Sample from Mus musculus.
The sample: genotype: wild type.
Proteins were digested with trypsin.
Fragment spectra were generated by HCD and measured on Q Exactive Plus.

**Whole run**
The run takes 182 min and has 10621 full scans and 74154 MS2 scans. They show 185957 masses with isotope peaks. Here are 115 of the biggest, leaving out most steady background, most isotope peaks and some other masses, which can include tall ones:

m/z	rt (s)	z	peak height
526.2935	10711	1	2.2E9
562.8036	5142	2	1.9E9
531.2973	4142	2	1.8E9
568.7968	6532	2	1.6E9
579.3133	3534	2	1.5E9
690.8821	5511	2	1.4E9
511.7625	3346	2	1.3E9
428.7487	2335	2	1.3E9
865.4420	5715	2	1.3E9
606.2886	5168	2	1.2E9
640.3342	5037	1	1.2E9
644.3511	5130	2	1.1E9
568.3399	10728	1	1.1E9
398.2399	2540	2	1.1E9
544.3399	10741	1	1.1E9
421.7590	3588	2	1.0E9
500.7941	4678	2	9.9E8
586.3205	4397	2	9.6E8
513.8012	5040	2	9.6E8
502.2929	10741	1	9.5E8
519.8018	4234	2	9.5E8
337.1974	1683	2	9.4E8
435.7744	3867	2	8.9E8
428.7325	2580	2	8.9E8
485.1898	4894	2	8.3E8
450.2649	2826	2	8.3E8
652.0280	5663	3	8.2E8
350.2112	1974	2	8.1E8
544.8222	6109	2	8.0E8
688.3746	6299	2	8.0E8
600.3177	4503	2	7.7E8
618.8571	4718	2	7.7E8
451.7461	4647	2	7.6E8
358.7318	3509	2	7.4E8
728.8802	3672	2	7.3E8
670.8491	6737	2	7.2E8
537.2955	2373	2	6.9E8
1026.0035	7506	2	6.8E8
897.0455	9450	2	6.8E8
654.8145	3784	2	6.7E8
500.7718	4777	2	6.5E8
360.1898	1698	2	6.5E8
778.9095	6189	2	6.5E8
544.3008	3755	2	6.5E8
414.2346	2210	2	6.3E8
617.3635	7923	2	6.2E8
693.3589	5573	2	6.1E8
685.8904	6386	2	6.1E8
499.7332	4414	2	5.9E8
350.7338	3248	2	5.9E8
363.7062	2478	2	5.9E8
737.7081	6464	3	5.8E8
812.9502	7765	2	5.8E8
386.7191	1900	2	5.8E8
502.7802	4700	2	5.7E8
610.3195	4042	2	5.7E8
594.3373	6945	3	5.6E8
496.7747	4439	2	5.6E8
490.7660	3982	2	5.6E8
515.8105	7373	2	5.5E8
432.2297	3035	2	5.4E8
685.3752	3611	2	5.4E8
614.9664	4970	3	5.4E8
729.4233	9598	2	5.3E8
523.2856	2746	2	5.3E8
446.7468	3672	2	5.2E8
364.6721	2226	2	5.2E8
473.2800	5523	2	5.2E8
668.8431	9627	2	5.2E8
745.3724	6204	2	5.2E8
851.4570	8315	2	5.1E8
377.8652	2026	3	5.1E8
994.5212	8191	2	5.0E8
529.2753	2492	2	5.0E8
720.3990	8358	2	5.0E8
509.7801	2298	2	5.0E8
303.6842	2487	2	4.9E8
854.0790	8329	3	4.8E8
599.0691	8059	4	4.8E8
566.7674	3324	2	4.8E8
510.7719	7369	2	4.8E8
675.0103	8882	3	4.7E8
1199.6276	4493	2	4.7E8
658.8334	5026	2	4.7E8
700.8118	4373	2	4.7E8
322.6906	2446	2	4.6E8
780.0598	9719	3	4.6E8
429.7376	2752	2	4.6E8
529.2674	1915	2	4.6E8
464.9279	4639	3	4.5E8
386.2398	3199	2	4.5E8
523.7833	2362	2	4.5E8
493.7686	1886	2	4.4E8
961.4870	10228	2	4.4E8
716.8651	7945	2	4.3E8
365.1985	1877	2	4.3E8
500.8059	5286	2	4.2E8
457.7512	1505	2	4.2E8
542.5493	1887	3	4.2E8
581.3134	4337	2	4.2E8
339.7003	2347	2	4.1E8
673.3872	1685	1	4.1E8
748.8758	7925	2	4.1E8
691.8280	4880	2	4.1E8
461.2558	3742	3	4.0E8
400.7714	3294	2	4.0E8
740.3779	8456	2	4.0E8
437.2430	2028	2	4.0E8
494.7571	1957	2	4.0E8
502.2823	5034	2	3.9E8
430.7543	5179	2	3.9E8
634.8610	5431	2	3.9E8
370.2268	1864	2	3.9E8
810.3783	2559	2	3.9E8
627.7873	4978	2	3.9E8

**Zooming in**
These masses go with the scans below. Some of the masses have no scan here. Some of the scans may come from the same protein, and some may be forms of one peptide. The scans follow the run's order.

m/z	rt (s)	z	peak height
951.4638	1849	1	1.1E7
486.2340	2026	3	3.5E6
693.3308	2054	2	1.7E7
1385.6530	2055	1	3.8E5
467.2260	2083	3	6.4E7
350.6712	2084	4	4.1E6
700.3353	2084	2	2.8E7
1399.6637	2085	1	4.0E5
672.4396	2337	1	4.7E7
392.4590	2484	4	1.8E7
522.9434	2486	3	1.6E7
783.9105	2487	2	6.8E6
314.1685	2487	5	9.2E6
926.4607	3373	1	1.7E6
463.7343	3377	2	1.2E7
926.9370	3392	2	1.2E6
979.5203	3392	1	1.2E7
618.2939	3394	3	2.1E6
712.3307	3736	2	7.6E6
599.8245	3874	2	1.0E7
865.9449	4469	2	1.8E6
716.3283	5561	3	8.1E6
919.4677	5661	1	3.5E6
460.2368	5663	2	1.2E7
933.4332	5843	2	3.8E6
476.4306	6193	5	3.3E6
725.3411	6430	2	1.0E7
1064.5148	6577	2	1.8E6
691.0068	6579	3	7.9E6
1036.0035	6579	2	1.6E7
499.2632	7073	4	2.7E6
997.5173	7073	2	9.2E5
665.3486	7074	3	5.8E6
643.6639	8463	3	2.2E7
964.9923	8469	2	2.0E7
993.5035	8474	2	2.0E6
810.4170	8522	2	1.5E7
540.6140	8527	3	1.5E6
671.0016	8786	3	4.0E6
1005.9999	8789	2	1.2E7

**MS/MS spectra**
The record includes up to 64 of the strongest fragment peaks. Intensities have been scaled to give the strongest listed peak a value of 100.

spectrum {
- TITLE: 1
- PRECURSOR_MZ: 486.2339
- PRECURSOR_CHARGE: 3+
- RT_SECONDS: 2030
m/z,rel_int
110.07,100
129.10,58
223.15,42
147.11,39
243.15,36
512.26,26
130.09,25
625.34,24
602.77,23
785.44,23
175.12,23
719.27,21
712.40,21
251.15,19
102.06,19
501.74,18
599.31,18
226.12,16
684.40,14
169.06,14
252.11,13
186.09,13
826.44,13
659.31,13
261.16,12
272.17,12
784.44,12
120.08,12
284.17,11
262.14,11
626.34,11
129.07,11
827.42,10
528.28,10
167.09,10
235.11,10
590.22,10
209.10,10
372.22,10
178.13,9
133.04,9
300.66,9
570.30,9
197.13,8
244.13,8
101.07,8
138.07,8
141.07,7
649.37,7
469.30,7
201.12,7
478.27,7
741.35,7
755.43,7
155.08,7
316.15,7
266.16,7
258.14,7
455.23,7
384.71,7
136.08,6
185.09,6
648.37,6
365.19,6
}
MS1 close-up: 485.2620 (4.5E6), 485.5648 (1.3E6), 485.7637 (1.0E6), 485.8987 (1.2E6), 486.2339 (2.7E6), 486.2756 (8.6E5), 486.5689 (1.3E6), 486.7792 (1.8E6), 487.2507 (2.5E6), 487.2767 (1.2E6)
Peptide call: KGDEC[+57.0215]ELLGH[+57.0215]NK
Probability correct: 0.75
Competing matches: something else (0.25)
From: Elongation factor Tu, mitochondrial (Tufm, Q8BFR5), if the peptide is right
Annotation:
- 147.11: y1
- 261.16: y2
- 455.23: y3
- 512.26: y4
- 625.34: y5
- 590.22: b5
- 719.27: b6
- 129.10: y1-H2O
- 130.09: y1-NH3
- 244.13: y2-NH3
- 365.19: int. LGH[+57.0215]
- 102.06: imm. E
- 110.07: imm. H
- 133.04: imm. C(cam)

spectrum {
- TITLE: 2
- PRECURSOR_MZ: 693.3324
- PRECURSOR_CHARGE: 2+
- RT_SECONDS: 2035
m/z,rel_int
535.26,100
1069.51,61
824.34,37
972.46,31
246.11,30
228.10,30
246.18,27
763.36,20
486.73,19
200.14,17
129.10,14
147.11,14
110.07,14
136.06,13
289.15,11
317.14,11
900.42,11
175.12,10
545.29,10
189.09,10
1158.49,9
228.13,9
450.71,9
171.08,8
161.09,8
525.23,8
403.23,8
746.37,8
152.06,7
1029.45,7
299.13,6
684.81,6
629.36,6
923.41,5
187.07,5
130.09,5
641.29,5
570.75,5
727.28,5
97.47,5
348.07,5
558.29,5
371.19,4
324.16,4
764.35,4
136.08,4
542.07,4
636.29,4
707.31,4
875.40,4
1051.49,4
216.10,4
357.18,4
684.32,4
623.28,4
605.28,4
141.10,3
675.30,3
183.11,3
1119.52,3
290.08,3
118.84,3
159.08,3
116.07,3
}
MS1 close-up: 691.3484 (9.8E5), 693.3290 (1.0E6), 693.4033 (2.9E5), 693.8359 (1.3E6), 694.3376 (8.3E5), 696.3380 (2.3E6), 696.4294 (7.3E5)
Peptide call: TSGAPPESNPSDVK
Probability correct: 0.99
From: Neurofascin (Nfasc, Q810U3)
Annotation:
- 147.11: y1
- 246.18: y2
- 545.29: y5
- 746.37: y7
- 875.40: y8
- 972.46: y9
- 486.73: y9(2+)
- 1069.51: y10
- 535.26: y10(2+)
- 189.09: b2
- 246.11: b3
- 317.14: b4
- 129.10: y1-H2O
- 130.09: y1-NH3
- 171.08: b2-H2O
- 228.10: b3-H2O
- 299.13: b4-H2O
- 824.34: b9-NH3
- 161.09: a2
- 289.15: a4
- 684.32: precursor-H2O(2+)
- 216.10: int. SGA
- 324.16: int. PPE
- 525.23: int. PPESN
Likely interfering peptide: NIEEHASSDVER/2 at m/z 693.32, with y1 175.12, b2 228.13, b3 357.18, y3 403.23, b5 623.28, y7 763.36, y8 900.42, y9 1029.45

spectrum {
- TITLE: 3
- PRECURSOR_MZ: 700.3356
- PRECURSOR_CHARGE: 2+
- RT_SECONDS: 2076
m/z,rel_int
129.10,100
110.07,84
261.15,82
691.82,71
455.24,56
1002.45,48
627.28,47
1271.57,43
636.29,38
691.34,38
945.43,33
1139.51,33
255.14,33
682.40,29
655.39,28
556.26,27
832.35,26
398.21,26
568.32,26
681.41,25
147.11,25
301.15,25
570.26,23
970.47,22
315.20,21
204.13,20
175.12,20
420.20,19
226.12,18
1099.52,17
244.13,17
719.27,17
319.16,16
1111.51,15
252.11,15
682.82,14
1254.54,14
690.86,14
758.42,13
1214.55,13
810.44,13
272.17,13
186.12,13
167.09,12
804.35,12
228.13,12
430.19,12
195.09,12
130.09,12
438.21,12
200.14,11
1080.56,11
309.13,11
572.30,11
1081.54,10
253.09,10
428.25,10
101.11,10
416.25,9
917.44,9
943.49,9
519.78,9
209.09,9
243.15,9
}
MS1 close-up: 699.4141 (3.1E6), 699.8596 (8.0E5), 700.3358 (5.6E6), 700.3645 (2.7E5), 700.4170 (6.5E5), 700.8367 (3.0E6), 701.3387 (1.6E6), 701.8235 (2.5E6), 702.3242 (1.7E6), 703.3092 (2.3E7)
Peptide call: KGDEC[+57.0215]ELLGHNK
Probability correct: 0.99
From: Elongation factor Tu, mitochondrial (Tufm, Q8BFR5)
Annotation:
- 147.11: y1
- 261.15: y2
- 398.21: y3
- 455.24: y4
- 568.32: y5
- 681.41: y6
- 810.44: y7
- 970.47: y8
- 1099.52: y9
- 1214.55: y10
- 1271.57: y11
- 636.29: y11(2+)
- 186.12: b2
- 301.15: b3
- 430.19: b4
- 719.27: b6
- 832.35: b7
- 945.43: b8
- 1002.45: b9
- 1139.51: b10
- 570.26: b10(2+)
- 627.28: b11(2+)
- 129.10: y1-H2O
- 130.09: y1-NH3
- 243.15: y2-H2O
- 244.13: y2-NH3
- 438.21: y4-NH3
- 1254.54: y11-NH3
- 101.11: a1
- 804.35: a7
- 917.44: a8
- 1111.51: a10
- 691.82: precursor-NH3(2+)
- 167.09: int. GH-CO
- 195.09: int. GH
- 252.11: int. HN
- 309.13: int. GHN
- 110.07: imm. H

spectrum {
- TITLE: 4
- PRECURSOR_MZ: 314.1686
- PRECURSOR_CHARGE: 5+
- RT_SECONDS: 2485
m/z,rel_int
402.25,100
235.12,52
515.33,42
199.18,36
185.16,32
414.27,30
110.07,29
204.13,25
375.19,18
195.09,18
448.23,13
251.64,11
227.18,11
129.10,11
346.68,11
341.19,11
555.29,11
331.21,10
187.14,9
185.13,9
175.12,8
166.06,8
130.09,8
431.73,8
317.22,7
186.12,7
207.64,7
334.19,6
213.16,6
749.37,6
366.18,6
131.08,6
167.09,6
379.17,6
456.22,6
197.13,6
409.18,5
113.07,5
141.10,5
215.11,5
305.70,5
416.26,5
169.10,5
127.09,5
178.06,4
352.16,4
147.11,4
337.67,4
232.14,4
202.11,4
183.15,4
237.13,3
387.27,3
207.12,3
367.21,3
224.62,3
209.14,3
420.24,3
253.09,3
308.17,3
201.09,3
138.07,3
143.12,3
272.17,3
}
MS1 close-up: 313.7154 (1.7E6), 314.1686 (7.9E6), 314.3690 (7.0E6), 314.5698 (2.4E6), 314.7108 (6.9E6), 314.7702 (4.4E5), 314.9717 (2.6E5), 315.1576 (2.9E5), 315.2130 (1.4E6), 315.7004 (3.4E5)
Peptide call: PHVNVGTIGHVDHGK
Probability correct: 0.99
From: Elongation factor Tu, mitochondrial (Tufm, Q8BFR5)
Annotation:
- 147.11: y1
- 204.13: y2
- 341.19: y3
- 456.22: y4
- 555.29: y5
- 346.68: y6(2+)
- 749.37: y7
- 375.19: y7(2+)
- 431.73: y8(2+)
- 235.12: b2
- 334.19: b3
- 448.23: b4
- 224.62: b4(2+)
- 129.10: y1-H2O
- 130.09: y1-NH3
- 186.12: y2-H2O
- 337.67: y6-H2O(2+)
- 366.18: y7-H2O(2+)
- 207.12: a2
- 420.24: a4
- 308.17: int. IGH
- 352.16: int. HVD
- 409.18: int. GHVD
- 110.07: imm. H

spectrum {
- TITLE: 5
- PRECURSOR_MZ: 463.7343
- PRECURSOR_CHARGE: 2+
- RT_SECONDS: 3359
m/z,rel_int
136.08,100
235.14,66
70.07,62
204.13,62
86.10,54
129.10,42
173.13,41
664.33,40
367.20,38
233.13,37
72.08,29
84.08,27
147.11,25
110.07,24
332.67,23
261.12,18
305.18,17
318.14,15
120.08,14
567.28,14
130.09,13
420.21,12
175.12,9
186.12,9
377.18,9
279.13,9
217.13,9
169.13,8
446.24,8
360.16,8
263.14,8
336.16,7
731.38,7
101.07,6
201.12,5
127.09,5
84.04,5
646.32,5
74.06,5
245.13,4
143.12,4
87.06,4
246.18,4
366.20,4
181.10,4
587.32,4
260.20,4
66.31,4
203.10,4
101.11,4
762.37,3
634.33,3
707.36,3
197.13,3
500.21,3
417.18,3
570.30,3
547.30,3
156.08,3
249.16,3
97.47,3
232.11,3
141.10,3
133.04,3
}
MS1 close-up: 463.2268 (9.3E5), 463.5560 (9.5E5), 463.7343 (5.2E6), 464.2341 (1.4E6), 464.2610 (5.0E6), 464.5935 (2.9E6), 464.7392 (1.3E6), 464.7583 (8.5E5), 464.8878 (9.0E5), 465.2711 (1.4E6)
Peptide call: YVPFN[+0.9840]GTK
Probability correct: 0.98
From: Neurofascin (Nfasc, Q810U3)
Annotation:
- 147.11: y1
- 305.18: y3
- 420.21: y4
- 567.28: y5
- 664.33: y6
- 332.67: y6(2+)
- 263.14: b2
- 129.10: y1-H2O
- 130.09: y1-NH3
- 646.32: y6-H2O
- 245.13: b2-H2O
- 235.14: a2
- 169.13: int. VP-CO
- 197.13: int. VP
- 360.16: int. PFN[+0.9840]
- 417.18: int. PFN[+0.9840]G
- 70.07: imm. P
- 72.08: imm. V
- 74.06: imm. T
- 84.08: imm. K-NH3
- 101.11: imm. K
- 120.08: imm. F
- 136.08: imm. Y

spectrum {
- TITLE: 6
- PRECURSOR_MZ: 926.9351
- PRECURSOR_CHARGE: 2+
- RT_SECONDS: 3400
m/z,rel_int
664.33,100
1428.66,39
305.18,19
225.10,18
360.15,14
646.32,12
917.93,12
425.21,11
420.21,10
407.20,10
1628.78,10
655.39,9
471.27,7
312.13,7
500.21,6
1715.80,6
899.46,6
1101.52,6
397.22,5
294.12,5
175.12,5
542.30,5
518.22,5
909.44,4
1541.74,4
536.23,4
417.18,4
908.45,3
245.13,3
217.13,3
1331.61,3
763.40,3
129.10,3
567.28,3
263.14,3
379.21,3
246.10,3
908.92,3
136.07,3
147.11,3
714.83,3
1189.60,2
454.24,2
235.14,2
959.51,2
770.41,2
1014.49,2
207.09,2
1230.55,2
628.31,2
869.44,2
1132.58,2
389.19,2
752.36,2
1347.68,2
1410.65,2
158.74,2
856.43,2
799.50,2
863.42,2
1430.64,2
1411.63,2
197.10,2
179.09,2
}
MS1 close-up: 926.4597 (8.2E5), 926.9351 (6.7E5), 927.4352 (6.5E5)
Peptide call: HSSLPTESDEDIAPAQR
Probability correct: 0.99
From: AP-3 complex subunit delta-1 (Ap3d1, O54774)
Annotation:
- 175.12: y1
- 471.27: y4
- 542.30: y5
- 655.39: y6
- 770.41: y7
- 899.46: y8
- 1014.49: y9
- 1101.52: y10
- 1230.55: y11
- 1331.61: y12
- 1428.66: y13
- 714.83: y13(2+)
- 1541.74: y14
- 1628.78: y15
- 1715.80: y16
- 225.10: b2
- 312.13: b3
- 425.21: b4
- 752.36: b7
- 454.24: y4-NH3
- 1410.65: y13-H2O
- 1411.63: y13-NH3
- 207.09: b2-H2O
- 294.12: b3-H2O
- 407.20: b4-H2O
- 197.10: a2
- 397.22: a4
- 917.93: precursor-H2O(2+)

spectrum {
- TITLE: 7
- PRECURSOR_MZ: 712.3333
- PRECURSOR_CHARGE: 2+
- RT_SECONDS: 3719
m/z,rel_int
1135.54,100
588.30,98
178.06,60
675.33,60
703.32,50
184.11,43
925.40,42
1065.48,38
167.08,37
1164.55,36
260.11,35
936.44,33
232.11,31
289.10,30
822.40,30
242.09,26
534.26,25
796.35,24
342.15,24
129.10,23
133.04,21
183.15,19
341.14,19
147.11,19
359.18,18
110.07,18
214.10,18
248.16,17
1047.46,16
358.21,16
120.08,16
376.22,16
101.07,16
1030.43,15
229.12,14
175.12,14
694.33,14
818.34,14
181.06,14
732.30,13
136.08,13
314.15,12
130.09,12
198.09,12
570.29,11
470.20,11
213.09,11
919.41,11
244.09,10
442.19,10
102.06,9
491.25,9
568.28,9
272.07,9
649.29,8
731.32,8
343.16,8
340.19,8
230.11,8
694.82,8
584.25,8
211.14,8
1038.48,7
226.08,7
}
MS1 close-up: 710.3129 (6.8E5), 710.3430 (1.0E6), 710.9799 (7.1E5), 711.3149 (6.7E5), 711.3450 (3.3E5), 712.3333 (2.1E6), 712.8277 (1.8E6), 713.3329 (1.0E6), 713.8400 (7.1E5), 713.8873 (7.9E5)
Peptide call: QMVENFSPN[+0.9840]QTK
Probability correct: 0.99
From: Neurofascin (Nfasc, Q810U3)
Annotation:
- 147.11: y1
- 248.16: y2
- 376.22: y3
- 491.25: y4
- 588.30: y5
- 675.33: y6
- 822.40: y7
- 936.44: y8
- 1065.48: y9
- 1164.55: y10
- 260.11: b2
- 129.10: y1-H2O
- 130.09: y1-NH3
- 358.21: y3-H2O
- 570.29: y5-H2O
- 919.41: y8-NH3
- 1047.46: y9-H2O
- 242.09: b2-H2O
- 342.15: b3-NH3
- 470.20: b4-H2O
- 584.25: b5-H2O
- 731.32: b6-H2O
- 732.30: b6-NH3
- 818.34: b7-H2O
- 1030.43: b9-H2O
- 101.07: a1
- 232.11: a2
- 703.32: precursor-H2O(2+)
- 213.09: int. PN[+0.9840]
- 226.08: int. EN-H2O
- 229.12: int. VE
- 230.11: int. QT
- 244.09: int. EN
- 343.16: int. VEN
- 442.19: int. PN[+0.9840]QT
- 102.06: imm. E
- 120.08: imm. F

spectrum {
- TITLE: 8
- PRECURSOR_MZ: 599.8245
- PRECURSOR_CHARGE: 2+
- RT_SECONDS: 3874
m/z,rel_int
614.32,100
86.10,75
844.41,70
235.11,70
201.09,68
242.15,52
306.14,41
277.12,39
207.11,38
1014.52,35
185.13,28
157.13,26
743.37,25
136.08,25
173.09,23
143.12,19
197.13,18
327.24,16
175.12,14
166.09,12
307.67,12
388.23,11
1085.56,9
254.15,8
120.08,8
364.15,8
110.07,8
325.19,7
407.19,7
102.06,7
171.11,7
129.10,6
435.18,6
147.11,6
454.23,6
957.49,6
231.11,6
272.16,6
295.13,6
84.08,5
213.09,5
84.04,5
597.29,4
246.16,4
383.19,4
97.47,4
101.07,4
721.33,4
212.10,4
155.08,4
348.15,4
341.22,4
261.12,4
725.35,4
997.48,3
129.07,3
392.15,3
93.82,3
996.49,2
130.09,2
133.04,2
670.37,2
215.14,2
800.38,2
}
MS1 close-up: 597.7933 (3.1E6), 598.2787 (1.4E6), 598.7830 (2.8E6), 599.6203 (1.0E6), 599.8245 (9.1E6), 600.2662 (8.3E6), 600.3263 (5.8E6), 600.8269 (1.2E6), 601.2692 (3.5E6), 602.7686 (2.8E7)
Peptide call: LAGLTEPEAAAR
Probability correct: 0.99
From: Voltage-gated potassium channel KCNC3 (Kcnc3, Q63959)
Annotation:
- 175.12: y1
- 246.16: y2
- 388.23: y4
- 614.32: y6
- 307.67: y6(2+)
- 743.37: y7
- 844.41: y8
- 1014.52: y10
- 1085.56: y11
- 185.13: b2
- 242.15: b3
- 597.29: y6-NH3
- 725.35: y7-H2O
- 157.13: a2
- 101.07: int. AG-CO
- 129.07: int. AG
- 143.12: int. GL-CO
- 171.11: int. GL
- 173.09: int. EA-CO
- 197.13: int. LT-H2O
- 201.09: int. EA
- 215.14: int. LT
- 254.15: int. GLT-H2O
- 272.16: int. GLT
- 84.04: imm. E-H2O
- 86.10: imm. L/I
- 102.06: imm. E

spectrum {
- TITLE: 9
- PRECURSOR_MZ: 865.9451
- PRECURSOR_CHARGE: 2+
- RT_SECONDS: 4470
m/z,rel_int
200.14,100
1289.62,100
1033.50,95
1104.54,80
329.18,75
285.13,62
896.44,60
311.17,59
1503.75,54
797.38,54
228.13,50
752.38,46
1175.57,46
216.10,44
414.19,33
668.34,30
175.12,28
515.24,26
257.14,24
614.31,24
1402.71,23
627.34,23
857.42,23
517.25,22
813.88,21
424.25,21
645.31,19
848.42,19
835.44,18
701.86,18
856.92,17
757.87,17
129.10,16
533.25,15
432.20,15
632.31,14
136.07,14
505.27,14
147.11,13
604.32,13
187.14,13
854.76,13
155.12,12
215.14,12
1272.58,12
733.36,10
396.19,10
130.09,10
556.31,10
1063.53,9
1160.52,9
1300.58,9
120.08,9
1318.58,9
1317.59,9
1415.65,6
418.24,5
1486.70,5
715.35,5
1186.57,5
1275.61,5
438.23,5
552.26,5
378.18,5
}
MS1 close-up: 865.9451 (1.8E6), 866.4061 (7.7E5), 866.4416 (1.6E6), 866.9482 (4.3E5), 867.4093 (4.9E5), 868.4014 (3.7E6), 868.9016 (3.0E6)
Peptide call: [+57.0215]-GITINAAHVEYSTAAR
Probability correct: 0.70
Competing matches: something else (0.30)
From: Elongation factor Tu, mitochondrial (Tufm, Q8BFR5), if the peptide is right
Annotation:
- 175.12: y1
- 418.24: y4
- 505.27: y5
- 668.34: y6
- 797.38: y7
- 896.44: y8
- 1033.50: y9
- 517.25: y9(2+)
- 1104.54: y10
- 1175.57: y11
- 1289.62: y12
- 645.31: y12(2+)
- 1402.71: y13
- 701.86: y13(2+)
- 1503.75: y14
- 752.38: y14(2+)
- 228.13: b2
- 329.18: b3
- 556.31: b5
- 627.34: b6
- 835.44: b8
- 1272.58: y12-NH3
- 311.17: b3-H2O
- 424.25: b4-H2O
- 200.14: a2
- 857.42: precursor-NH3(2+)
- 187.14: int. IT-CO
- 215.14: int. IT
- 136.07: imm. Y

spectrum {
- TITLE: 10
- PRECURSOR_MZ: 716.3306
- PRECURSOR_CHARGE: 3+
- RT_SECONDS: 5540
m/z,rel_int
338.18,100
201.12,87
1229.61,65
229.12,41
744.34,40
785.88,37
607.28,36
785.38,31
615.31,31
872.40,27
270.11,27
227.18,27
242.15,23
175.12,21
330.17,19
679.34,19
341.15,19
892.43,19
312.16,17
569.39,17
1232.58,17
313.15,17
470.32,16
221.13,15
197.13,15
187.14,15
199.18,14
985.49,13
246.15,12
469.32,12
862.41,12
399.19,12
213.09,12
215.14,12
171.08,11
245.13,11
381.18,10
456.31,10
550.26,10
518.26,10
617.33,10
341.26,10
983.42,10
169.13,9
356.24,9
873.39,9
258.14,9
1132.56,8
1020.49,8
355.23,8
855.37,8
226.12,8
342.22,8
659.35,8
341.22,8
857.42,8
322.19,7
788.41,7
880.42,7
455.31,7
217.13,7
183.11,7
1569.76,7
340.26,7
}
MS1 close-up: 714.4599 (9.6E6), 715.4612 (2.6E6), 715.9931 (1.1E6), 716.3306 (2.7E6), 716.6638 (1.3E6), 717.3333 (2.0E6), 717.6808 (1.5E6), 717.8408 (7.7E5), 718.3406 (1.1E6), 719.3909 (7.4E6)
Peptide call: N[+0.9840]LTSC[+57.0215]PDGAPFIQHGPDYR with an M+1 precursor
Probability correct: 0.90
From: Sodium/potassium-transporting ATPase subunit beta-3 (Atp1b3, P97370)
Annotation:
- 175.12: y1
- 338.18: y2
- 550.26: y4
- 607.28: y5
- 744.34: y6
- 872.40: y7
- 985.49: y8
- 1132.56: y9
- 1229.61: y10
- 615.31: y10(2+)
- 679.34: y12(2+)
- 785.38: y14(2+)
- 229.12: b2
- 330.17: b3
- 855.37: y7-NH3
- 312.16: b3-H2O
- 399.19: b4-H2O
- 201.12: a2
- 187.14: int. LT-CO
- 197.13: int. LT-H2O
- 213.09: int. PD
- 215.14: int. LT
- 217.13: int. PF-CO
- 226.12: int. GAP
- 242.15: int. IQ
- 245.13: int. PF
- 270.11: int. PDG
- 341.15: int. PDGA
- 785.88: y14(2+)+i

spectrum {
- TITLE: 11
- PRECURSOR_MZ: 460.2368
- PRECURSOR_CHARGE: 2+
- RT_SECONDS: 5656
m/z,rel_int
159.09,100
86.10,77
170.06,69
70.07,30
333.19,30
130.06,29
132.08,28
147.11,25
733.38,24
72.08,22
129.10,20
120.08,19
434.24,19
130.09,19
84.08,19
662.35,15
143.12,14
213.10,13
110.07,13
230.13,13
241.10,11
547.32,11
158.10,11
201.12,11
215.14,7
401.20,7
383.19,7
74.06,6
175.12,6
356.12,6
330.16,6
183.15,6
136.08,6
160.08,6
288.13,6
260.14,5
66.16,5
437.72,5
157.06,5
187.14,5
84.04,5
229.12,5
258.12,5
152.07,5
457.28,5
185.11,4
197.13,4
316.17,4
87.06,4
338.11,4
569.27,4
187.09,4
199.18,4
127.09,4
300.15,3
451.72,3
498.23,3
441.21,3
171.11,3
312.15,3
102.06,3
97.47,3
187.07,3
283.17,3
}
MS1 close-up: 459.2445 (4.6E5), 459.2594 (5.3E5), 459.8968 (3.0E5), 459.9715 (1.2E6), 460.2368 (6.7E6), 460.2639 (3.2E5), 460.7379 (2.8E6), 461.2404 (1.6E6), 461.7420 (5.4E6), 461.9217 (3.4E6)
Peptide call: WAN[+0.9840]ITWK
Probability correct: 0.99
From: Neurofascin (Nfasc, Q810U3)
Annotation:
- 147.11: y1
- 333.19: y2
- 434.24: y3
- 547.32: y4
- 662.35: y5
- 733.38: y6
- 258.12: b2
- 129.10: y1-H2O
- 130.09: y1-NH3
- 316.17: y2-NH3
- 356.12: b3-NH3
- 569.27: b5-H2O
- 230.13: a2
- 451.72: precursor-NH3(2+)
- 187.07: int. AN[+0.9840]
- 187.14: int. IT-CO
- 197.13: int. IT-H2O
- 201.12: int. N[+0.9840]I-CO
- 215.14: int. IT
- 229.12: int. N[+0.9840]I
- 260.14: int. TW-CO
- 288.13: int. TW
- 300.15: int. AN[+0.9840]I
- 312.15: int. N[+0.9840]IT-H2O
- 330.16: int. N[+0.9840]IT
- 401.20: int. AN[+0.9840]IT
- 74.06: imm. T
- 84.08: imm. K-NH3
- 86.10: imm. L/I
- 159.09: imm. W

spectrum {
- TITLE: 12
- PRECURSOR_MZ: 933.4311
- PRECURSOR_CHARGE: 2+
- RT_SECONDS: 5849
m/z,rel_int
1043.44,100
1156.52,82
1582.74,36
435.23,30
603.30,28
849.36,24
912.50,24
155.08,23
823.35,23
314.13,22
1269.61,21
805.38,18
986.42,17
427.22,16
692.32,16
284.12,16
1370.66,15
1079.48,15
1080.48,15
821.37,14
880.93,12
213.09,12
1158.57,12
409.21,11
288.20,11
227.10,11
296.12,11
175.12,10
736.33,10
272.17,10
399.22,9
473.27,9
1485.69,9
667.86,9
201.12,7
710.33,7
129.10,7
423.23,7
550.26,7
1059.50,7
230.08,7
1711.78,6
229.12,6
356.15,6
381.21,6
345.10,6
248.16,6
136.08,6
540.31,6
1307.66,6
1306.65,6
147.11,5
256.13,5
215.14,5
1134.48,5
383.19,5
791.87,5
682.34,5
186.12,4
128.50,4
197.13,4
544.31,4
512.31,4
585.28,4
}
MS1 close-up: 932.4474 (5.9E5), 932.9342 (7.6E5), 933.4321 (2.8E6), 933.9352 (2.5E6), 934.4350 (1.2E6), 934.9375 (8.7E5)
Peptide call: GPEPDTIIGYSGEDYPR
Probability correct: 0.99
From: a variant or close relative of Neurofascin (Nfasc, Q810U3)
Annotation:
- 175.12: y1
- 272.17: y2
- 435.23: y3
- 550.26: y4
- 736.33: y6
- 823.35: y7
- 986.42: y8
- 1043.44: y9
- 1156.52: y10
- 1269.61: y11
- 1370.66: y12
- 1485.69: y13
- 1582.74: y14
- 791.87: y14(2+)
- 1711.78: y15
- 155.08: b2
- 284.12: b3
- 710.33: b7
- 692.32: b7-H2O
- 256.13: a3
- 682.34: a7
- 197.13: int. TI-H2O
- 213.09: int. PD
- 215.14: int. TI
- 227.10: int. PE
- 296.12: int. PDT-H2O
- 314.13: int. PDT
- 427.22: int. PDTI
- 136.08: imm. Y

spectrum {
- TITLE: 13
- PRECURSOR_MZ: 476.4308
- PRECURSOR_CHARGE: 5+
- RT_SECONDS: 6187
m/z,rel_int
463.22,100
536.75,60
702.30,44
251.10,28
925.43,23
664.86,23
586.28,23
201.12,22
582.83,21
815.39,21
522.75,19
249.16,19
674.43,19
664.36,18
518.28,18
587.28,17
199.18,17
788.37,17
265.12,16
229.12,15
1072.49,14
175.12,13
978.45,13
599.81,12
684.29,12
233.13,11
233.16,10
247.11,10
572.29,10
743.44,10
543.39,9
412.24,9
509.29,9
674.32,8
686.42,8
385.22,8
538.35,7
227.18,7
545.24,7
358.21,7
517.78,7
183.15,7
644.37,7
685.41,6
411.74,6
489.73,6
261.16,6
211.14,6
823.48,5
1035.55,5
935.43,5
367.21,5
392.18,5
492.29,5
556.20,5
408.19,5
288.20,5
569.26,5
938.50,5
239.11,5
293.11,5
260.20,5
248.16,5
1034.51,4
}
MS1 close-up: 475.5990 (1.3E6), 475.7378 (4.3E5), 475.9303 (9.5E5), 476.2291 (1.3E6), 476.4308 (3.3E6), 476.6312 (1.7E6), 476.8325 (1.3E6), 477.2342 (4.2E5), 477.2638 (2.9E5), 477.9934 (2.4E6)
Peptide call: HNFRPGTDFVVEYIDSN[+0.9840]HTK with an M+1 precursor
Probability correct: 0.85
Competing matches: something else (0.15)
From: Neurofascin (Nfasc, Q810U3)
Annotation:
- 248.16: y2
- 385.22: y3
- 587.28: y5
- 702.30: y6
- 815.39: y7
- 408.19: y7(2+)
- 978.45: y8
- 489.73: y8(2+)
- 925.43: b8
- 463.22: b8(2+)
- 1072.49: b9
- 536.75: b9(2+)
- 586.28: b10(2+)
- 367.21: y3-H2O
- 569.26: y5-H2O
- 684.29: y6-H2O
- 545.24: y9-H2O(2+)
- 201.12: int. VE-CO
- 229.12: int. VE
- 239.11: int. HT
- 265.12: int. EY-CO
- 293.11: int. EY
- 392.18: int. VEY

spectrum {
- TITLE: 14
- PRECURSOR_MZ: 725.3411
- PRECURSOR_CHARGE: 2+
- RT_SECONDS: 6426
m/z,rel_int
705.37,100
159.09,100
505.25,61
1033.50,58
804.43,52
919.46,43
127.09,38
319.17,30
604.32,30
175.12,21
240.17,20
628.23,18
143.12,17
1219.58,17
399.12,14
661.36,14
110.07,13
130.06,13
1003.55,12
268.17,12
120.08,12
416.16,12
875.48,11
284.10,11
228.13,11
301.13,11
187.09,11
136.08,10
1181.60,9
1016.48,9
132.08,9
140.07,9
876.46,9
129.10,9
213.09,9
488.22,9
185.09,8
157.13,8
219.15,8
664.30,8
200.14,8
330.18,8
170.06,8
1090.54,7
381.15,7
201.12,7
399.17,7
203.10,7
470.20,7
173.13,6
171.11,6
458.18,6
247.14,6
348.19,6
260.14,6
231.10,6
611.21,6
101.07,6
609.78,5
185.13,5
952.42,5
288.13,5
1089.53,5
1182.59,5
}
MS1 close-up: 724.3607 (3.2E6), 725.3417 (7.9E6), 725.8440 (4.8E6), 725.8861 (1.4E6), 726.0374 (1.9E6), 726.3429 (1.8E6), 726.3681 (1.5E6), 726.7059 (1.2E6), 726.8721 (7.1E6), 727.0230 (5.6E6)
Peptide call: ETWNN[+0.9840]VTVWGSR
Probability correct: 0.99
From: Neurofascin (Nfasc, Q810U3)
Annotation:
- 175.12: y1
- 319.17: y3
- 505.25: y4
- 604.32: y5
- 705.37: y6
- 804.43: y7
- 919.46: y8
- 1033.50: y9
- 1219.58: y10
- 231.10: b2
- 488.22: y4-NH3
- 1016.48: y9-NH3
- 213.09: b2-H2O
- 399.17: b3-H2O
- 628.23: b5-H2O
- 203.10: a2
- 173.13: int. VT-CO
- 201.12: int. VT
- 260.14: int. TW-CO
- 288.13: int. TW
- 301.13: int. WN
- 416.16: int. WNN[+0.9840]
- 159.09: imm. W

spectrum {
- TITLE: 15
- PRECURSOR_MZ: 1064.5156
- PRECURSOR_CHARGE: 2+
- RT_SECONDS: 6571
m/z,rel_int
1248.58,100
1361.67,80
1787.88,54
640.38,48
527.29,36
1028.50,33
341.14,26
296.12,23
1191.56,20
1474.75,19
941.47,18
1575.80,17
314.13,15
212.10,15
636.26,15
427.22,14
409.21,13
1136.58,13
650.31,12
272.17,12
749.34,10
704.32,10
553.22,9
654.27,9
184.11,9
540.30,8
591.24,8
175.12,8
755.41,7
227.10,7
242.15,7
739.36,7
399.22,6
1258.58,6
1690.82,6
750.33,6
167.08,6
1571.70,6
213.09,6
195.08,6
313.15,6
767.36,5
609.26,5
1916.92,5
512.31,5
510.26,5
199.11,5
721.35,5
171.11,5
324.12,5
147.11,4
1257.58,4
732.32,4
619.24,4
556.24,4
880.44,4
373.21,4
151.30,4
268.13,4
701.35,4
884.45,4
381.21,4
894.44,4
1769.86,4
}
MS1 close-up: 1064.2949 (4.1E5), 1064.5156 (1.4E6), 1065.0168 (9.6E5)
Peptide call: [+57.0215]-GPEPDTIIGYSGEDLPSAPR
Probability correct: 0.55
Competing matches: something else (0.45)
From: Neurofascin (Nfasc, Q810U3), if the peptide is right
Annotation:
- 175.12: y1
- 272.17: y2
- 527.29: y5
- 640.38: y6
- 755.41: y7
- 884.45: y8
- 941.47: y9
- 1028.50: y10
- 1191.56: y11
- 1248.58: y12
- 1361.67: y13
- 1474.75: y14
- 1575.80: y15
- 1690.82: y16
- 1787.88: y17
- 894.44: y17(2+)
- 1916.92: y18
- 212.10: b2
- 341.14: b3
- 553.22: b5
- 654.27: b6
- 767.36: b7
- 880.44: b8
- 510.26: y5-NH3
- 1769.86: y17-H2O
- 636.26: b6-H2O
- 749.34: b7-H2O
- 184.11: a2
- 313.15: a3
- 739.36: a7
- 171.11: int. IG
- 199.11: int. PE-CO
- 213.09: int. PD
- 227.10: int. PE
- 296.12: int. PDT-H2O
- 314.13: int. PDT
- 427.22: int. PDTI
- 540.30: int. PDTII

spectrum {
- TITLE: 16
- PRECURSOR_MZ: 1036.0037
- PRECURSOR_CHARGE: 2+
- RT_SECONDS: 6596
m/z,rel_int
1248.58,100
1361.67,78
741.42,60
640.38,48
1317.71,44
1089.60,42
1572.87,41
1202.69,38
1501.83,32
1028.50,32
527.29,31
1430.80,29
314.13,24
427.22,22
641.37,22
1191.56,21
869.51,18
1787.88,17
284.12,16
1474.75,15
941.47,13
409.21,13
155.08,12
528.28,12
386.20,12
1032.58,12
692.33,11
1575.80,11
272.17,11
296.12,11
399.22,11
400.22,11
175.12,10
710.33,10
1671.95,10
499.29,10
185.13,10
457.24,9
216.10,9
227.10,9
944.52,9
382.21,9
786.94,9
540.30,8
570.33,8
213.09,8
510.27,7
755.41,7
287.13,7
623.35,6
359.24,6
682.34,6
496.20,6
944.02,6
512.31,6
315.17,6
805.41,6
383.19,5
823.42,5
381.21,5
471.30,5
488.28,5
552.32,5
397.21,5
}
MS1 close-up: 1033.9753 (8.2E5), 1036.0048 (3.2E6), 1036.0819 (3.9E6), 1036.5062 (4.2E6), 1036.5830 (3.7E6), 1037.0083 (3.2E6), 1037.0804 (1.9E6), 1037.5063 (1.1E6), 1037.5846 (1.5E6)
Peptide call: GPEPDTIIGYSGEDLPSAPR
Probability correct: 0.99
From: Neurofascin (Nfasc, Q810U3)
Annotation:
- 175.12: y1
- 272.17: y2
- 527.29: y5
- 640.38: y6
- 755.41: y7
- 941.47: y9
- 1028.50: y10
- 1191.56: y11
- 1248.58: y12
- 1361.67: y13
- 1474.75: y14
- 1575.80: y15
- 1787.88: y17
- 155.08: b2
- 284.12: b3
- 496.20: b5
- 710.33: b7
- 823.42: b8
- 510.27: y5-NH3
- 623.35: y6-NH3
- 692.33: b7-H2O
- 805.41: b8-H2O
- 682.34: a7
- 213.09: int. PD
- 227.10: int. PE
- 296.12: int. PDT-H2O
- 314.13: int. PDT
- 427.22: int. PDTI
- 540.30: int. PDTII
Likely interfering peptide: IASQVAALDLGYKPGVEAIR/2 at m/z 1036.09, with b2 185.13, y3 359.24, b4 400.22, y4 488.28, b5 499.29, b6 570.33, y7 741.42, y9 1032.58, y10 1089.60, y11 1202.69, y12 1317.71, y13 1430.80, y14 1501.83, y15 1572.87, y16 1671.95

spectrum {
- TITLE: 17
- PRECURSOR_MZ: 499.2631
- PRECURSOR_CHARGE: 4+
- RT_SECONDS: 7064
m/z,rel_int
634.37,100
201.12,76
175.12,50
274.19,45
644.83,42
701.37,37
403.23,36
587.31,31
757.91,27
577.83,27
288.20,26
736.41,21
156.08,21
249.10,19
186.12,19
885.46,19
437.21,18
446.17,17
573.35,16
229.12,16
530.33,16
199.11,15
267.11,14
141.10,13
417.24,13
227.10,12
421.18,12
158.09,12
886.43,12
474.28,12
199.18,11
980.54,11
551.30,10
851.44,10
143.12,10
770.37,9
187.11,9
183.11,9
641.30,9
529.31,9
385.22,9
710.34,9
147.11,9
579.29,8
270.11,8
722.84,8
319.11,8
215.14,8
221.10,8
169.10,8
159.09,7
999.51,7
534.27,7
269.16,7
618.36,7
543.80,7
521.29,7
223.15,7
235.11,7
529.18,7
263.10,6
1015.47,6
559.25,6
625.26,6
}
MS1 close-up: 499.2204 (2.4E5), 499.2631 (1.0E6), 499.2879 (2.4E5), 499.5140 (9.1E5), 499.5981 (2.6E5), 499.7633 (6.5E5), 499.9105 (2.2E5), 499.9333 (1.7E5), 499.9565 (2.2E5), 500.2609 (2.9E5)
Peptide call: NVEHIIDSLRDEGIEVR
Probability correct: 0.99
From: NAD kinase 2, mitochondrial (Nadk2, Q8C5H8)
Annotation:
- 175.12: y1
- 274.19: y2
- 403.23: y3
- 543.80: y9(2+)
- 587.31: y10(2+)
- 644.83: y11(2+)
- 701.37: y12(2+)
- 757.91: y13(2+)
- 551.30: y14(3+)
- 158.09: y1-NH3
- 385.22: y3-H2O
- 186.12: a2

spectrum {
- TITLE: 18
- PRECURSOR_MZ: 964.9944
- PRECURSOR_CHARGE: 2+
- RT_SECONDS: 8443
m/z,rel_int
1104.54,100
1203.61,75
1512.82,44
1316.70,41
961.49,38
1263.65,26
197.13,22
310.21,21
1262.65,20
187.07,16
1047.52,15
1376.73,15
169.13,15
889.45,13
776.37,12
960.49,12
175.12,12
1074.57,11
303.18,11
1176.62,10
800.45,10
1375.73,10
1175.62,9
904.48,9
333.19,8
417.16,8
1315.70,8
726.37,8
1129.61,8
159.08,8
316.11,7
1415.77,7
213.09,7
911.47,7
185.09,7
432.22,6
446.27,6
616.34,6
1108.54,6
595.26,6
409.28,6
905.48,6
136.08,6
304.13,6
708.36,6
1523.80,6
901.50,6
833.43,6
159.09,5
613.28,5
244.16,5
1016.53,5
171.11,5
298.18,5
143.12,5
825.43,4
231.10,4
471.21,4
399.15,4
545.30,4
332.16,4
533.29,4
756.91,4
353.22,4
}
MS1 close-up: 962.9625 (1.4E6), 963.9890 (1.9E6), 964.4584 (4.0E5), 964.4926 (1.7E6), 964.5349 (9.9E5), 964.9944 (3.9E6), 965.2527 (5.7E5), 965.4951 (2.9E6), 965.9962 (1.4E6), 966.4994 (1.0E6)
Peptide call: GEETPVIVGSALC[+57.0215]ALEQR
Probability correct: 0.99
From: Elongation factor Tu, mitochondrial (Tufm, Q8BFR5)
Annotation:
- 175.12: y1
- 303.18: y2
- 432.22: y3
- 545.30: y4
- 616.34: y5
- 776.37: y6
- 889.45: y7
- 960.49: y8
- 1047.52: y9
- 1104.54: y10
- 1203.61: y11
- 1316.70: y12
- 1415.77: y13
- 1512.82: y14
- 756.91: y14(2+)
- 187.07: b2
- 316.11: b3
- 417.16: b4
- 613.28: b6
- 726.37: b7
- 825.43: b8
- 399.15: b4-H2O
- 708.36: b7-H2O
- 159.08: a2
- 169.13: int. PV-CO
- 197.13: int. PV
- 213.09: int. ET-H2O
- 231.10: int. ET
- 298.18: int. TPV
- 310.21: int. PVI
- 409.28: int. PVIV

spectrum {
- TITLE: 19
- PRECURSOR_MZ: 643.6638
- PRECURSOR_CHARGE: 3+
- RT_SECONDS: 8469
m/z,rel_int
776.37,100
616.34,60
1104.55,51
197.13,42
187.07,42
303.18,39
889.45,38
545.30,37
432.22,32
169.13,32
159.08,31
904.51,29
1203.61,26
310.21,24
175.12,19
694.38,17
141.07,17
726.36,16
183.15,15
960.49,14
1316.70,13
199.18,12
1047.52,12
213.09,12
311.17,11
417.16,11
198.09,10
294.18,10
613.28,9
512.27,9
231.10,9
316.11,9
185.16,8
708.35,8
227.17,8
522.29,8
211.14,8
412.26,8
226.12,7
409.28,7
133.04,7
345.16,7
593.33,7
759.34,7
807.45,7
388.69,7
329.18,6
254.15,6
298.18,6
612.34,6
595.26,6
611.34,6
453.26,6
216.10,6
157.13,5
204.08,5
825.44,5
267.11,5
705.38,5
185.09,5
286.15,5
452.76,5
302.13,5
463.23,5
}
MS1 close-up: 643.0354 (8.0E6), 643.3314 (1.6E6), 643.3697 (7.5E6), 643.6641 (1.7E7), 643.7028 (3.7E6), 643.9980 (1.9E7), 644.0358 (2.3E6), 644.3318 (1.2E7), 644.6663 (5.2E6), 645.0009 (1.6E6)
The same neutral mass as scan 18, in a different charge state and at about the same time. The peaks in common include scan 18's y5, y6, y7, y8, y9, y10, y11 and y12.
Peptide call: GEETPVIVGSALC[+57.0215]ALEQR
Probability correct: 0.99
From: Elongation factor Tu, mitochondrial (Tufm, Q8BFR5)
Annotation:
- 175.12: y1
- 303.18: y2
- 432.22: y3
- 545.30: y4
- 616.34: y5
- 776.37: y6
- 388.69: y6(2+)
- 889.45: y7
- 960.49: y8
- 1047.52: y9
- 1104.55: y10
- 1203.61: y11
- 1316.70: y12
- 187.07: b2
- 316.11: b3
- 417.16: b4
- 613.28: b6
- 726.36: b7
- 825.44: b8
- 286.15: y2-NH3
- 759.34: y6-NH3
- 708.35: b7-H2O
- 159.08: a2
- 169.13: int. PV-CO
- 197.13: int. PV
- 198.09: int. GSA-H2O
- 213.09: int. ET-H2O
- 216.10: int. GSA
- 231.10: int. ET
- 298.18: int. TPV
- 310.21: int. PVI
- 329.18: int. GSAL
- 345.16: int. ALC[+57.0215]
- 409.28: int. PVIV
- 133.04: imm. C(cam)

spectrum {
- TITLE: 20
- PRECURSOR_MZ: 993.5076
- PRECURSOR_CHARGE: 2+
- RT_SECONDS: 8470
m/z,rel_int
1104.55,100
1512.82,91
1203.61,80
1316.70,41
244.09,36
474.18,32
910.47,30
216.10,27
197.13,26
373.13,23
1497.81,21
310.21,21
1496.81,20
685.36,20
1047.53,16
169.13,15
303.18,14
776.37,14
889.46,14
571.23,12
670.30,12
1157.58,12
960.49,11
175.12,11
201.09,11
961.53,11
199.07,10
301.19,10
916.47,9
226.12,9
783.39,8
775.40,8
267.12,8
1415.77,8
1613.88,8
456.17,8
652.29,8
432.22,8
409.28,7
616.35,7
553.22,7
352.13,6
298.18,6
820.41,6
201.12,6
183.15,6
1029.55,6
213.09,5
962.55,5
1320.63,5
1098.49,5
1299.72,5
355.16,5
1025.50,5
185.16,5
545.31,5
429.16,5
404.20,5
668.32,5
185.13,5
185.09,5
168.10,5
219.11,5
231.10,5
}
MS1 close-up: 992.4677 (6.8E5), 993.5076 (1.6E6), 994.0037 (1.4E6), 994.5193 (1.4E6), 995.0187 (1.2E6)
Compared with scan 18, the neutral mass is about 57.03 Da heavier. Recurring here: that scan's y7, y8, y9, y10, y11, y12, y13 and y14. Moved by the same mass: scan 18's b2 to 244.09, b3 to 373.13, b4 to 474.18, b6 to 670.30, b7 to 783.39.
Peptide call: [+57.0215]-GEETPVIVGSALC[+57.0215]ALEQR
Probability correct: 0.70
Competing matches: something else (0.30)
From: Elongation factor Tu, mitochondrial (Tufm, Q8BFR5), if the peptide is right
Annotation:
- 175.12: y1
- 303.18: y2
- 432.22: y3
- 545.31: y4
- 776.37: y6
- 889.46: y7
- 960.49: y8
- 1047.53: y9
- 1104.55: y10
- 1203.61: y11
- 1316.70: y12
- 1415.77: y13
- 1512.82: y14
- 1613.88: y15
- 244.09: b2
- 373.13: b3
- 474.18: b4
- 571.23: b5
- 670.30: b6
- 783.39: b7
- 456.17: b4-H2O
- 553.22: b5-H2O
- 652.29: b6-H2O
- 216.10: a2
- 169.13: int. PV-CO
- 185.13: int. AL
- 197.13: int. PV
- 213.09: int. ET-H2O
- 231.10: int. ET
- 298.18: int. TPV
- 310.21: int. PVI
- 409.28: int. PVIV

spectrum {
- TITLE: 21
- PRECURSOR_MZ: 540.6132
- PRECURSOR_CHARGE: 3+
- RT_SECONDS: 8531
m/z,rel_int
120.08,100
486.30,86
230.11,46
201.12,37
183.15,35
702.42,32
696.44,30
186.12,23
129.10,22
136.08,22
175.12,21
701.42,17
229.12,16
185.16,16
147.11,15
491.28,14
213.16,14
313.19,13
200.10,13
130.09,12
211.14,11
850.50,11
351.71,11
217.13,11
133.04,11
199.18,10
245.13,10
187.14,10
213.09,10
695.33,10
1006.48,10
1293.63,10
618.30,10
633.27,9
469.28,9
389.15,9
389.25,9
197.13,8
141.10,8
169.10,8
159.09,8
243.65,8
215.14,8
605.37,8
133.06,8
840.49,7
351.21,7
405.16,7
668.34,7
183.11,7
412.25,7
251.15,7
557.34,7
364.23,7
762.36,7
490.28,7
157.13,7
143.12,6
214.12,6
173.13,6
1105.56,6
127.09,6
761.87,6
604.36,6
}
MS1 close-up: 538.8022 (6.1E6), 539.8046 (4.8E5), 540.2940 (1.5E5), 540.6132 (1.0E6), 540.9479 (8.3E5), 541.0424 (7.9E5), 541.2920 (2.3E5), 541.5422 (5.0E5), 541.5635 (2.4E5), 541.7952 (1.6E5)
Peptide call: LDC[+57.0215]PFFGSPIPTLR
Probability correct: 0.99
From: Neurofascin (Nfasc, Q810U3)
Annotation:
- 175.12: y1
- 389.25: y3
- 486.30: y4
- 243.65: y4(2+)
- 696.44: y6
- 840.49: y8
- 229.12: b2
- 389.15: b3
- 633.27: b5
- 186.12: y3-H2O(2+)
- 469.28: y4-NH3
- 201.12: a2
- 405.16: int. C[+57.0215]PF
- 120.08: imm. F
- 133.04: imm. C(cam)

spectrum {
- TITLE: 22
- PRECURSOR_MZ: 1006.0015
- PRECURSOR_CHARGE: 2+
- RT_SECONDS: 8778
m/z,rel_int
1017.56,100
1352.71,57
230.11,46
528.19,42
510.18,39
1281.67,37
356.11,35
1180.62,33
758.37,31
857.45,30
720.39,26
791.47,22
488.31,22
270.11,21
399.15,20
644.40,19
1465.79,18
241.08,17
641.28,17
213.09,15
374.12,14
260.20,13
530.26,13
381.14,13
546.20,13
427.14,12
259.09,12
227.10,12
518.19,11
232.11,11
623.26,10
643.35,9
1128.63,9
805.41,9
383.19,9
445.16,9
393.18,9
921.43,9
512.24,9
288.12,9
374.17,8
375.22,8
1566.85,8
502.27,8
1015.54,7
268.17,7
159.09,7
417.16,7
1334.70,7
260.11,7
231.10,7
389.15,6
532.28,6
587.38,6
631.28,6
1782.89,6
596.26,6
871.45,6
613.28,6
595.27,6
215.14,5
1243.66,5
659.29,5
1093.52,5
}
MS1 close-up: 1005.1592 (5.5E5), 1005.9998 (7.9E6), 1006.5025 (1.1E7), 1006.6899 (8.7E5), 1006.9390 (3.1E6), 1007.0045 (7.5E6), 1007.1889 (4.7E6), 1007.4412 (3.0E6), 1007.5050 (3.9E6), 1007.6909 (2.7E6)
Peptide call: EEN[+0.9840]ATIATYPEFGVLDLK
Probability correct: 0.99
From: Sodium/potassium-transporting ATPase subunit beta-3 (Atp1b3, P97370)
Annotation:
- 260.20: y2
- 375.22: y3
- 488.31: y4
- 587.38: y5
- 644.40: y6
- 791.47: y7
- 1017.56: y9
- 1180.62: y10
- 1281.67: y11
- 1352.71: y12
- 1465.79: y13
- 1566.85: y14
- 259.09: b2
- 374.12: b3
- 445.16: b4
- 546.20: b5
- 659.29: b6
- 1334.70: y12-H2O
- 241.08: b2-H2O
- 356.11: b3-H2O
- 427.14: b4-H2O
- 528.19: b5-H2O
- 641.28: b6-H2O
- 231.10: a2
- 417.16: a4
- 215.14: int. TI
- 227.10: int. PE
- 270.11: int. N[+0.9840]AT-H2O
- 288.12: int. N[+0.9840]AT
- 374.17: int. PEF
- 530.26: int. PEFGV
- 643.35: int. PEFGVL

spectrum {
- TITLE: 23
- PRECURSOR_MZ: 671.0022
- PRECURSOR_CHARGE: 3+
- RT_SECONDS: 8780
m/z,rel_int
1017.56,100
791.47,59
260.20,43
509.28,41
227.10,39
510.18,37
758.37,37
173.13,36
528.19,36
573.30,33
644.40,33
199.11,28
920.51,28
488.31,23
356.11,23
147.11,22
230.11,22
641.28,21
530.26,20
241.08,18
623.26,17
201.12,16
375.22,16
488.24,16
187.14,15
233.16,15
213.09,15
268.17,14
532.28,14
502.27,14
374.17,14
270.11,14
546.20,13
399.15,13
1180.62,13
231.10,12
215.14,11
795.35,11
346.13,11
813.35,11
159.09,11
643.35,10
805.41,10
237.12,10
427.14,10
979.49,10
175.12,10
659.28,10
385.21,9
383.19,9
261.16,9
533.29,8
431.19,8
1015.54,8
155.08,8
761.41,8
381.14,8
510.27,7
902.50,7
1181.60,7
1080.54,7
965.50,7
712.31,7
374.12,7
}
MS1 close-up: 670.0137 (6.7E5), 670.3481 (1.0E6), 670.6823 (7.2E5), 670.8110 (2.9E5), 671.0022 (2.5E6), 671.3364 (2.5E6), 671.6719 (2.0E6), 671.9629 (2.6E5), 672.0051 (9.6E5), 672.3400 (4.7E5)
The same neutral mass as scan 22, at another charge and at about the same time. Shared peaks include that scan's b6, y2, y3, y4, y6, y7, y9 and y10.
Peptide call: EEN[+0.9840]ATIATYPEFGVLDLK
Probability correct: 0.99
From: Sodium/potassium-transporting ATPase subunit beta-3 (Atp1b3, P97370)
Annotation:
- 147.11: y1
- 260.20: y2
- 375.22: y3
- 488.31: y4
- 644.40: y6
- 791.47: y7
- 920.51: y8
- 1017.56: y9
- 509.28: y9(2+)
- 1180.62: y10
- 374.12: b3
- 546.20: b5
- 659.28: b6
- 902.50: y8-H2O
- 241.08: b2-H2O
- 356.11: b3-H2O
- 427.14: b4-H2O
- 528.19: b5-H2O
- 641.28: b6-H2O
- 231.10: a2
- 346.13: a3
- 187.14: int. TI-CO
- 199.11: int. PE-CO
- 215.14: int. TI
- 227.10: int. PE
- 374.17: int. PEF
- 385.21: int. GVLD
- 431.19: int. PEFG
- 530.26: int. PEFGV

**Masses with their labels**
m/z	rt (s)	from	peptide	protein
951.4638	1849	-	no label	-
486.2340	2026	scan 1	KGDEC[+57.0215]ELLGH[+57.0215]NK (uncertain)	Tufm, if the peptide is right
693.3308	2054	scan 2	TSGAPPESNPSDVK	Nfasc
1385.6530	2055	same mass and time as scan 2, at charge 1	TSGAPPESNPSDVK	Nfasc
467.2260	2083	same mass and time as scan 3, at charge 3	KGDEC[+57.0215]ELLGHNK	Tufm
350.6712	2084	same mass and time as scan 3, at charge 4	KGDEC[+57.0215]ELLGHNK	Tufm
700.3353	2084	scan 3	KGDEC[+57.0215]ELLGHNK	Tufm
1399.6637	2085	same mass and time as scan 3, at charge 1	KGDEC[+57.0215]ELLGHNK	Tufm
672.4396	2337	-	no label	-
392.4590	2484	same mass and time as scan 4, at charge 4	PHVNVGTIGHVDHGK	Tufm
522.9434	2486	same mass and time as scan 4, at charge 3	PHVNVGTIGHVDHGK	Tufm
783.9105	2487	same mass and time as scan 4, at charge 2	PHVNVGTIGHVDHGK	Tufm
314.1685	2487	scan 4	PHVNVGTIGHVDHGK	Tufm
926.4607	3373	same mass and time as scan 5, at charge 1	YVPFN[+0.9840]GTK	Nfasc
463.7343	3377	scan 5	YVPFN[+0.9840]GTK	Nfasc
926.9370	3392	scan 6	HSSLPTESDEDIAPAQR	Ap3d1
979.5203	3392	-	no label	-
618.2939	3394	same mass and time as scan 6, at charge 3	HSSLPTESDEDIAPAQR	Ap3d1
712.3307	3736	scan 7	QMVENFSPN[+0.9840]QTK	Nfasc
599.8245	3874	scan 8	LAGLTEPEAAAR	Kcnc3
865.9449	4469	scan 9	[+57.0215]-GITINAAHVEYSTAAR (uncertain)	Tufm, if the peptide is right
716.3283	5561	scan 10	N[+0.9840]LTSC[+57.0215]PDGAPFIQHGPDYR with an M+1 precursor	Atp1b3
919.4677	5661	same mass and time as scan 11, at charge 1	WAN[+0.9840]ITWK	Nfasc
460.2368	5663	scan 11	WAN[+0.9840]ITWK	Nfasc
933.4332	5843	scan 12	GPEPDTIIGYSGEDYPR	a variant or close relative of Nfasc
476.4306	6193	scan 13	HNFRPGTDFVVEYIDSN[+0.9840]HTK with an M+1 precursor	Nfasc
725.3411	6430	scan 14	ETWNN[+0.9840]VTVWGSR	Nfasc
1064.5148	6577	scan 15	[+57.0215]-GPEPDTIIGYSGEDLPSAPR (uncertain)	Nfasc, if the peptide is right
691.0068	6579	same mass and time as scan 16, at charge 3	GPEPDTIIGYSGEDLPSAPR	Nfasc
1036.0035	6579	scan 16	GPEPDTIIGYSGEDLPSAPR	Nfasc
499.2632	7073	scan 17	NVEHIIDSLRDEGIEVR	Nadk2
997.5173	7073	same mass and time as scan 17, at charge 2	NVEHIIDSLRDEGIEVR	Nadk2
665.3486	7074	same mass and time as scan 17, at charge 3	NVEHIIDSLRDEGIEVR	Nadk2
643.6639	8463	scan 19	GEETPVIVGSALC[+57.0215]ALEQR	Tufm
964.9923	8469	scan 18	GEETPVIVGSALC[+57.0215]ALEQR	Tufm
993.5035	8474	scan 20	[+57.0215]-GEETPVIVGSALC[+57.0215]ALEQR (uncertain)	Tufm, if the peptide is right
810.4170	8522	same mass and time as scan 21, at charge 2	LDC[+57.0215]PFFGSPIPTLR	Nfasc
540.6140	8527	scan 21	LDC[+57.0215]PFFGSPIPTLR	Nfasc
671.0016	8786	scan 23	EEN[+0.9840]ATIATYPEFGVLDLK	Atp1b3
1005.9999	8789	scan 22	EEN[+0.9840]ATIATYPEFGVLDLK	Atp1b3

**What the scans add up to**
- Scans 2, 5, 7, 11, 12, 13, 14, 16 and 21: 9 peptides of Neurofascin (Nfasc, Q810U3) or of its close relatives. Scan 15 may belong here too.
- Scans 3, 4, 18 and 19: 3 peptides of Elongation factor Tu, mitochondrial (Tufm, Q8BFR5). These scans cover residues 56-70, 210-227 and 286-297 of its 452 residues. Scans 1, 9 and 20 may belong here too.
- Scans 10, 22 and 23: 2 peptides of Sodium/potassium-transporting ATPase subunit beta-3 (Atp1b3, P97370). These scans cover residues 124-142 and 195-212 of its 278 residues.